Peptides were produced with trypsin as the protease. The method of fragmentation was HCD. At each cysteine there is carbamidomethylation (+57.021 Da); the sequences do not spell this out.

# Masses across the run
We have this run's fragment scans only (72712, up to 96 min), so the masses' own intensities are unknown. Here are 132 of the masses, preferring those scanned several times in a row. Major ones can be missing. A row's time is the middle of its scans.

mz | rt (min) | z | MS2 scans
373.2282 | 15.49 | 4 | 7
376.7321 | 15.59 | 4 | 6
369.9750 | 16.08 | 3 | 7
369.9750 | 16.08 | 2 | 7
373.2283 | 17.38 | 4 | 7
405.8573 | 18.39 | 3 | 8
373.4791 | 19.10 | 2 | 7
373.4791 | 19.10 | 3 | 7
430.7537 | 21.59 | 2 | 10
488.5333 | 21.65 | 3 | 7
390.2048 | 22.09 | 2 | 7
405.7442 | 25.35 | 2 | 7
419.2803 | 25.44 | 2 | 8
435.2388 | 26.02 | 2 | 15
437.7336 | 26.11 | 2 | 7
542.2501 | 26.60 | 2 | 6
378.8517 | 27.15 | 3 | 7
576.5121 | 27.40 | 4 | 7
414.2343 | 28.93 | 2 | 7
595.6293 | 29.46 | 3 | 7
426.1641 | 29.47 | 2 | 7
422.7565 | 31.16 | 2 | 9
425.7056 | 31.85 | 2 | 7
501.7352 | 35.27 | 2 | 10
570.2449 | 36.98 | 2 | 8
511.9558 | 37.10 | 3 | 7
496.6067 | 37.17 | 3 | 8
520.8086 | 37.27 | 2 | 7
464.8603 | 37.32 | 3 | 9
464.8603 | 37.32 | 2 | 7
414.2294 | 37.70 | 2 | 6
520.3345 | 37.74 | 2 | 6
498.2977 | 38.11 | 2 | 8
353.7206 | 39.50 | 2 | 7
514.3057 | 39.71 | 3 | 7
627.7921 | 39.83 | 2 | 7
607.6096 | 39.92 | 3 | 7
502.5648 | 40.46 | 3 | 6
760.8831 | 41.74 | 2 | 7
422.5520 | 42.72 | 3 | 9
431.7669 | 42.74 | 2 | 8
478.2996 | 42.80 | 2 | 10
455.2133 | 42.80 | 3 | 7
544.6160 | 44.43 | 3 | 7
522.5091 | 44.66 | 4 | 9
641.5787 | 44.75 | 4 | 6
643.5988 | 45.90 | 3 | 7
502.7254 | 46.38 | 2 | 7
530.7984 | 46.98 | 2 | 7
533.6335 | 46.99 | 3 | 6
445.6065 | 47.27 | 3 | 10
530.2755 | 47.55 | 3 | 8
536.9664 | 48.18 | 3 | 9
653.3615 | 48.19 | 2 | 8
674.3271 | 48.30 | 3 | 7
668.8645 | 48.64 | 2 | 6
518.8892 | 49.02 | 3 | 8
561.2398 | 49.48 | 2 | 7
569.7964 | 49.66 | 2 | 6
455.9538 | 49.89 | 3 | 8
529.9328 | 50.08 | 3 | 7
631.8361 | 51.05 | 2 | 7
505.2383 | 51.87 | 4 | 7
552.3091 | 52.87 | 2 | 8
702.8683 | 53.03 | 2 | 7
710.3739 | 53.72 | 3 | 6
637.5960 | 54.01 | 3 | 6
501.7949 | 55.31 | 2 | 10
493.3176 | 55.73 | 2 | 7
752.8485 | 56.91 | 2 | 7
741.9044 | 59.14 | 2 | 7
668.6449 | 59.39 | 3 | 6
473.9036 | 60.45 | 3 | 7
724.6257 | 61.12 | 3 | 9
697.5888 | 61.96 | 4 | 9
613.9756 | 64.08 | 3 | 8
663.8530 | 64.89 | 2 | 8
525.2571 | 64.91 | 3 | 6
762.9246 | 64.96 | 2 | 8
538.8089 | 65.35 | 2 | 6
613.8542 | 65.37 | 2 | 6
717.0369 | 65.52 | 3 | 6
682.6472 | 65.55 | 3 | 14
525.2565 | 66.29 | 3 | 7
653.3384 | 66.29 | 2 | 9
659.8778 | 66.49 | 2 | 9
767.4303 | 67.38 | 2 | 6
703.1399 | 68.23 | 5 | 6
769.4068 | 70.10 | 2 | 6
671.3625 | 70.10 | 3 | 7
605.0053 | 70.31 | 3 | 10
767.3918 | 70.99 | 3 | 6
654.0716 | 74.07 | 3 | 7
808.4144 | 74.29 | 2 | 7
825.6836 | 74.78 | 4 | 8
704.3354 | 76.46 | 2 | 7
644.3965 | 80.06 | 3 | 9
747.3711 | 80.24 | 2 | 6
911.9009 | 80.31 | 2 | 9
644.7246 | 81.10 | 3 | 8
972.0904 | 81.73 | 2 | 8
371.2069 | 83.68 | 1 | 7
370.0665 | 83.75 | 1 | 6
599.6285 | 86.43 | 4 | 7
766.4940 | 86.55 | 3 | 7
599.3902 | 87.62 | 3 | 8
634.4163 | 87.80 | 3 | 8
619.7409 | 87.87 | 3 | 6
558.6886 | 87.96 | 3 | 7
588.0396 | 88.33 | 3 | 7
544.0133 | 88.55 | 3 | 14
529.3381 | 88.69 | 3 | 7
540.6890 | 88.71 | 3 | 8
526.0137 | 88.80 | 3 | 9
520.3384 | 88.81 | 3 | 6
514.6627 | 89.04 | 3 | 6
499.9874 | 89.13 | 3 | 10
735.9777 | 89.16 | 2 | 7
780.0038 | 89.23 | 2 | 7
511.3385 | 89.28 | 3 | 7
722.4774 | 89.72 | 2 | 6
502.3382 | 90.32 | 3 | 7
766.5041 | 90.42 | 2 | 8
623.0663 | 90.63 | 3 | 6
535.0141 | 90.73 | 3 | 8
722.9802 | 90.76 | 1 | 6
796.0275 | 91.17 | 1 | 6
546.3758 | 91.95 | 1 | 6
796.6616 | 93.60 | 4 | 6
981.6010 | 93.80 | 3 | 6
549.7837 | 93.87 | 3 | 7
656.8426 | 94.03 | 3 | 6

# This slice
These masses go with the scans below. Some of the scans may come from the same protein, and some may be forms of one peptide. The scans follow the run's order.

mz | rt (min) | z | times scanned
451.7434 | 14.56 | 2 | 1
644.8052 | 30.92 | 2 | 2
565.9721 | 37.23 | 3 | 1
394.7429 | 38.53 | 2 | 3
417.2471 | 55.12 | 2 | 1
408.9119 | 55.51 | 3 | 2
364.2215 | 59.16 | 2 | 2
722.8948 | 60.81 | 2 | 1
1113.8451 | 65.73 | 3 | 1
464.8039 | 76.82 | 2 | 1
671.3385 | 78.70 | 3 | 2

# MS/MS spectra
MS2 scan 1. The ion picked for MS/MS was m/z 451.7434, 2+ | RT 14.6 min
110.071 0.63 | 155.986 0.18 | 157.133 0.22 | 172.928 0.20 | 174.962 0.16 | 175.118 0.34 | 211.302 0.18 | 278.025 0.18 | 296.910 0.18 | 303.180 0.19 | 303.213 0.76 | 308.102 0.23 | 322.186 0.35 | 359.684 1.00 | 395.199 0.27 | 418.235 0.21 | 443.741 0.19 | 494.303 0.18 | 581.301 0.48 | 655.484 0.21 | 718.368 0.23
Proposed sequence: IAHGTTFR - very high
Identified fragments:
m/z 359.684: y6++
m/z 110.071: Imm-H
m/z 581.301: b6
m/z 322.186: b3
m/z 175.118: y1
m/z 395.199: y7++
m/z 157.133: a2

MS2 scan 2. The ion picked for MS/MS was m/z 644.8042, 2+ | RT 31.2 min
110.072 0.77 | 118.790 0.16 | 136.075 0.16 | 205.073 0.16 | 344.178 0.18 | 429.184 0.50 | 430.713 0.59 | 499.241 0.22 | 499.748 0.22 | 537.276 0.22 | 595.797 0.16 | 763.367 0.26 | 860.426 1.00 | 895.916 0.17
Proposed sequence: YQHPPEYGAAR - moderate
From: Angiomotin (AMOT, Q4VCS5), if the peptide is right
Identified fragments:
m/z 860.426: y8
m/z 110.072: Imm-H
m/z 430.713: y8++
m/z 429.184: b3
m/z 763.367: y7
m/z 499.241: y9++
m/z 537.276: y5
m/z 136.075: Imm-Y

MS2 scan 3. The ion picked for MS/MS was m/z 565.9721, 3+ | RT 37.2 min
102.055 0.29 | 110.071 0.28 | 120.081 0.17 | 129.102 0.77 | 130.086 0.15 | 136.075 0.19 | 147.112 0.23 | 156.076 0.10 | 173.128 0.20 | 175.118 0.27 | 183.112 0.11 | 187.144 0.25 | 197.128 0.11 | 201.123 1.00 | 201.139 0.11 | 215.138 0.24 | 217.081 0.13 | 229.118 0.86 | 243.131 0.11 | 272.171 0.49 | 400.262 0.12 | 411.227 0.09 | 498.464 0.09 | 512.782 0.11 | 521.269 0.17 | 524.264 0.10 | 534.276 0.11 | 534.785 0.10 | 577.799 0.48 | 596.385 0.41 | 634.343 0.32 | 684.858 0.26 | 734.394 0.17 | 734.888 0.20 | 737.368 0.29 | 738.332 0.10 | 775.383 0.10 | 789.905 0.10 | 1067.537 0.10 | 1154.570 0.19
Proposed sequence: VEVTISNDNQPVKPR - very high
Identified fragments:
m/z 201.123: a2
m/z 229.118: b2
m/z 272.171: y2
m/z 577.799: y10++
m/z 596.385: y5
m/z 634.343: y11++
m/z 102.055: Imm-E
m/z 175.118: y1
m/z 684.858: y12++
m/z 187.144: internal-TI-CO
m/z 215.138: internal-TI
m/z 1154.570: y10
m/z 734.394: y13++
m/z 400.262: y3
m/z 197.128: internal-PV
m/z 534.276: y9++
m/z 789.905: y14-H2O++
m/z 411.227: b4-H2O

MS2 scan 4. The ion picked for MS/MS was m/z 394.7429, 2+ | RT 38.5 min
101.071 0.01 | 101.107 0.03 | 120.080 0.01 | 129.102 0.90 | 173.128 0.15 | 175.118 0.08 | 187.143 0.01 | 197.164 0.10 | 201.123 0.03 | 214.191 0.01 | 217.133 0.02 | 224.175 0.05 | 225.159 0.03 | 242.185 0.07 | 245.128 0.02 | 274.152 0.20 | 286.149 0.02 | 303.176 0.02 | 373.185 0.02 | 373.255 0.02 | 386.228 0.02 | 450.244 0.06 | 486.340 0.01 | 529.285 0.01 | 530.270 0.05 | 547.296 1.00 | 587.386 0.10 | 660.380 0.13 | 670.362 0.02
Proposed sequence: KLPFAGR - very high
Identified fragments:
m/z 547.296: y5
m/z 274.152: y5++
m/z 660.380: y6
m/z 175.118: y1
m/z 242.185: b2
m/z 450.244: y4
m/z 224.175: b2-H2O
m/z 530.270: y5-NH3
m/z 225.159: b2-NH3
m/z 101.107: a1
m/z 303.176: y3
m/z 286.149: y3-NH3
m/z 217.133: internal-PF-CO
m/z 386.228: precursor-NH3++
m/z 373.185: internal-PFAG
m/z 245.128: internal-PF
m/z 120.080: Imm-F
m/z 214.191: a2

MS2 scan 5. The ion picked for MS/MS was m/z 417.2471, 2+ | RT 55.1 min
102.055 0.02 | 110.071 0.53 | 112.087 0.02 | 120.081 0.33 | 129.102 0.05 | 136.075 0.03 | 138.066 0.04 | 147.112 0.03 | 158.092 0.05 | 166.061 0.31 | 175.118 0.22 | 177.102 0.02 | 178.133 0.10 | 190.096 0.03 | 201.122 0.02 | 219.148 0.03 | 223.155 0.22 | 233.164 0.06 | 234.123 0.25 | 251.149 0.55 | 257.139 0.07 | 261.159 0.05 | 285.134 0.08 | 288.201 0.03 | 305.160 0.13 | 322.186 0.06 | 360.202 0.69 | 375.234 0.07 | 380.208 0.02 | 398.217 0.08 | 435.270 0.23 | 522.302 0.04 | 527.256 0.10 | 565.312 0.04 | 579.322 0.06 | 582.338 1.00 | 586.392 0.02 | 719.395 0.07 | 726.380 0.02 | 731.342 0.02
Proposed sequence: LHALNHK picked at isotope +1 - high
Identified fragments:
m/z 582.338: y5
m/z 360.202: y6++
m/z 251.149: b2
m/z 110.071: Imm-H
m/z 435.270: b4
m/z 223.155: a2
m/z 398.217: y3
m/z 719.395: y6
m/z 322.186: b3
m/z 129.102: y1-H2O
m/z 565.312: y5-NH3
m/z 147.112: y1

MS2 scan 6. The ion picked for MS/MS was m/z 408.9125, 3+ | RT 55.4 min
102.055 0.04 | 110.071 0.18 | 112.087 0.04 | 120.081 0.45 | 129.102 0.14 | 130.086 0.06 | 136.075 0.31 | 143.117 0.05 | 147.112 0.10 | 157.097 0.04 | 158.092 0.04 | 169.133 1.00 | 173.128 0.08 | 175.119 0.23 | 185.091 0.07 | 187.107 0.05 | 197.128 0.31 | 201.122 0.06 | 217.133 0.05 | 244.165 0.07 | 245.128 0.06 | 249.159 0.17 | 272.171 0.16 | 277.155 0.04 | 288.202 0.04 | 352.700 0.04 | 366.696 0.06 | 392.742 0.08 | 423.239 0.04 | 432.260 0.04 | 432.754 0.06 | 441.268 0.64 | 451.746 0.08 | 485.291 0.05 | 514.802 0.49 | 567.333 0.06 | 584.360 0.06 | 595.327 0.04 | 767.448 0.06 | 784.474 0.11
Proposed sequence: GAIVRSGAQIPR - moderate
Identified fragments:
m/z 175.119: y1
m/z 249.159: b5++
m/z 272.171: y2
m/z 584.360: b6
m/z 567.333: b6-NH3
m/z 112.087: Imm-R-NH3
m/z 158.092: y1-NH3

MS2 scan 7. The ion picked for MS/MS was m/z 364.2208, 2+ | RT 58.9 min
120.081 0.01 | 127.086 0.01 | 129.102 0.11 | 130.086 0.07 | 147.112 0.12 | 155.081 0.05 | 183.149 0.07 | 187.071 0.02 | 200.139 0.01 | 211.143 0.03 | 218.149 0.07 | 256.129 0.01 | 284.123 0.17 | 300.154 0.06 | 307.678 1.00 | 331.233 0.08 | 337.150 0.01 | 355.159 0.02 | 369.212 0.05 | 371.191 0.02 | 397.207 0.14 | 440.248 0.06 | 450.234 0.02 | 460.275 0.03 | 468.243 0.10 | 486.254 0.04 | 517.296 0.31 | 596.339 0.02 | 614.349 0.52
Proposed sequence: LPADIAK - high
Identified fragments:
m/z 307.678: y6++
m/z 614.349: y6
m/z 517.296: y5
m/z 284.123: internal-PAD
m/z 397.207: b4
m/z 147.112: y1
m/z 129.102: y1-H2O
m/z 468.243: internal-PADIA
m/z 331.233: y3
m/z 218.149: y2
m/z 183.149: a2
m/z 130.086: y1-NH3
m/z 300.154: internal-ADI
m/z 369.212: a4
m/z 211.143: b2
m/z 371.191: internal-ADIA
m/z 596.339: y6-H2O
m/z 187.071: internal-AD
m/z 200.139: y2-H2O

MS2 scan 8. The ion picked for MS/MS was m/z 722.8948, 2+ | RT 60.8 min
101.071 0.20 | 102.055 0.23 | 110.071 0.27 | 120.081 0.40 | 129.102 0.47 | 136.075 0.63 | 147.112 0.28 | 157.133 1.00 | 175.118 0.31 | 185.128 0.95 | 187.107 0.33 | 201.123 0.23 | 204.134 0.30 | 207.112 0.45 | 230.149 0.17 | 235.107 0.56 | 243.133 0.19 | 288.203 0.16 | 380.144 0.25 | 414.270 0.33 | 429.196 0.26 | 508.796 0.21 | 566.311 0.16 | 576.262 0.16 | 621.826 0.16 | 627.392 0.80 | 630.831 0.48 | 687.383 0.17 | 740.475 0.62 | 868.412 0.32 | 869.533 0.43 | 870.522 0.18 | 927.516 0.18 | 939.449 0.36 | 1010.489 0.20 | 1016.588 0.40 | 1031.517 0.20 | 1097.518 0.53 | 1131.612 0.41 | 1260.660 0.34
Proposed sequence: ALEDFKAQNPAIK - very high
Identified fragments:
m/z 157.133: a2
m/z 185.128: b2
m/z 1097.518: b10-NH3
m/z 630.831: y11++
m/z 129.102: y1-H2O
m/z 1131.612: y10
m/z 120.081: Imm-F
m/z 1016.588: y9
m/z 1260.660: y11
m/z 147.112: y1
m/z 429.196: b4
m/z 102.055: Imm-E
m/z 508.796: y9++
m/z 101.071: Imm-Q
m/z 243.133: internal-LE
m/z 621.826: y11-H2O++
m/z 566.311: y10++
m/z 576.262: b5

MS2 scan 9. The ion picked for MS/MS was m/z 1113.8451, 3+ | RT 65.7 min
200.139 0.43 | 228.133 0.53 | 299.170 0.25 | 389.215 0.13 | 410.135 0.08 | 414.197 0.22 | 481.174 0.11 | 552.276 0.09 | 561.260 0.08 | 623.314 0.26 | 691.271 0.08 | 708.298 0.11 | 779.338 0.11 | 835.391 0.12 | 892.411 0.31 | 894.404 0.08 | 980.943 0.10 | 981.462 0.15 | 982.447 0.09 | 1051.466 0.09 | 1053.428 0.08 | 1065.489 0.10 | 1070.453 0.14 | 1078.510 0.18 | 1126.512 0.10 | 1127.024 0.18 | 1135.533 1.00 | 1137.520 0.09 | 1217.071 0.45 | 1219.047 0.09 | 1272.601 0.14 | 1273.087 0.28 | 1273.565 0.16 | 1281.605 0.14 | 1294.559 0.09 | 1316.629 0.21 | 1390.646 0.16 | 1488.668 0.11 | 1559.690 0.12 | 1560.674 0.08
Proposed sequence: NLADFM[Oxidation]AQYPATNVEVAGHTDSVGPDAYNQK - very high
Identified fragments:
m/z 1135.533: y22++
m/z 228.133: b2
m/z 1217.071: y23++
m/z 200.139: a2
m/z 892.411: y8
m/z 623.314: y5
m/z 299.170: b3
m/z 414.197: b4
m/z 1316.629: y25++
m/z 1127.024: y22-NH3++
m/z 1078.510: y10
m/z 1070.453: b9
m/z 389.215: y3
m/z 835.391: y7
m/z 1559.690: y15
m/z 779.338: b7
m/z 481.174: internal-ADFM[Oxidation]
m/z 1488.668: y14
m/z 708.298: b6
m/z 1065.489: b20-NH3++
m/z 552.276: y4
m/z 410.135: internal-DFM[Oxidation]
m/z 1053.428: b9-NH3
m/z 691.271: b6-NH3
m/z 561.260: b5
m/z 894.404: y17++

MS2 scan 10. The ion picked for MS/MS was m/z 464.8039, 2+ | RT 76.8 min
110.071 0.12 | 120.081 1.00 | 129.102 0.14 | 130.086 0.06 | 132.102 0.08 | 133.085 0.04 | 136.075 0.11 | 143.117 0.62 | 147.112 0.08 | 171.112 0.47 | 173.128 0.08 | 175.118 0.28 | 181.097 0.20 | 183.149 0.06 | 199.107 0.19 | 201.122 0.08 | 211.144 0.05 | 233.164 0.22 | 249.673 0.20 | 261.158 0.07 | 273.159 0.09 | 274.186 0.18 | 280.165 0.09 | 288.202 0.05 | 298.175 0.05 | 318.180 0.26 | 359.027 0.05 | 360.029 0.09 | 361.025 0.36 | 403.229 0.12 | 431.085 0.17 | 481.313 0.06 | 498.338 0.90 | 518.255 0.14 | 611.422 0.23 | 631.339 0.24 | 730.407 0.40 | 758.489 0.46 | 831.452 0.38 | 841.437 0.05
Proposed sequence: GIFLPILR - high
From: DNA replication licensing factor MCM7 (MCM7, P33993)
Identified fragments:
m/z 120.081: Imm-F
m/z 498.338: y4
m/z 143.117: a2
m/z 171.112: b2
m/z 758.489: y6
m/z 175.118: y1
m/z 318.180: b3
m/z 611.422: y5
m/z 233.164: internal-IF-CO
m/z 249.673: y4++
m/z 261.158: internal-IF
m/z 481.313: y4-NH3
m/z 183.149: internal-LP-CO
m/z 211.144: internal-LP
m/z 288.202: y2

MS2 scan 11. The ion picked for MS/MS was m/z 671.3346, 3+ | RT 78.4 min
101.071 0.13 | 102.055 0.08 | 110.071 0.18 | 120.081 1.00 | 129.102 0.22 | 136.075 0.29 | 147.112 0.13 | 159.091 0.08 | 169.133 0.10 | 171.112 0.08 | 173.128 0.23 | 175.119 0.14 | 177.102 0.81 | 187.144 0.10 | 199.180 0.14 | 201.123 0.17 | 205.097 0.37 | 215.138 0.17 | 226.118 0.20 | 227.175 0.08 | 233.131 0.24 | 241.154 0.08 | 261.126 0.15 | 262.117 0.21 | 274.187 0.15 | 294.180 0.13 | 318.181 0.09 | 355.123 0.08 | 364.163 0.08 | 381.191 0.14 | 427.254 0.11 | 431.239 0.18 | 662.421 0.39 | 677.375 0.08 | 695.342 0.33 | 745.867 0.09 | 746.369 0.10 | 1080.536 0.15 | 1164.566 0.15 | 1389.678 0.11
Proposed sequence: GFGFITPQSGDDLFVHFK - very high
Identified fragments:
m/z 120.081: Imm-F
m/z 177.102: a2
m/z 205.097: b2
m/z 695.342: y12++
m/z 129.102: y1-H2O
m/z 262.117: b3
m/z 226.118: internal-PQ
m/z 110.071: Imm-H
m/z 431.239: y3
m/z 215.138: internal-IT
m/z 1164.566: y10
m/z 147.112: y1
m/z 294.180: y2
m/z 101.071: Imm-Q
m/z 1389.678: y12
m/z 187.144: internal-IT-CO
m/z 746.369: y13++ isotope
m/z 318.181: internal-GFI
m/z 745.867: y13++
m/z 677.375: y5

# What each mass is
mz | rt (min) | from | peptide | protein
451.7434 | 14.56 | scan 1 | IAHGTTFR | -
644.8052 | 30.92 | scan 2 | YQHPPEYGAAR (uncertain) | AMOT, if the peptide is right
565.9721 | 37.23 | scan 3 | VEVTISNDNQPVKPR | -
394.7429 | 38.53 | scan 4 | KLPFAGR | -
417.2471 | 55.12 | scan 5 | LHALNHK picked at isotope +1 | -
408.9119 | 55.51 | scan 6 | GAIVRSGAQIPR (uncertain) | -
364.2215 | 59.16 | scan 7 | LPADIAK | -
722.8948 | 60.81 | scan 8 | ALEDFKAQNPAIK | -
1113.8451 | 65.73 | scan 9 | NLADFM[Oxidation]AQYPATNVEVAGHTDSVGPDAYNQK | -
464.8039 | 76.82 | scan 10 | GIFLPILR | MCM7
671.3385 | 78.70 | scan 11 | GFGFITPQSGDDLFVHFK | -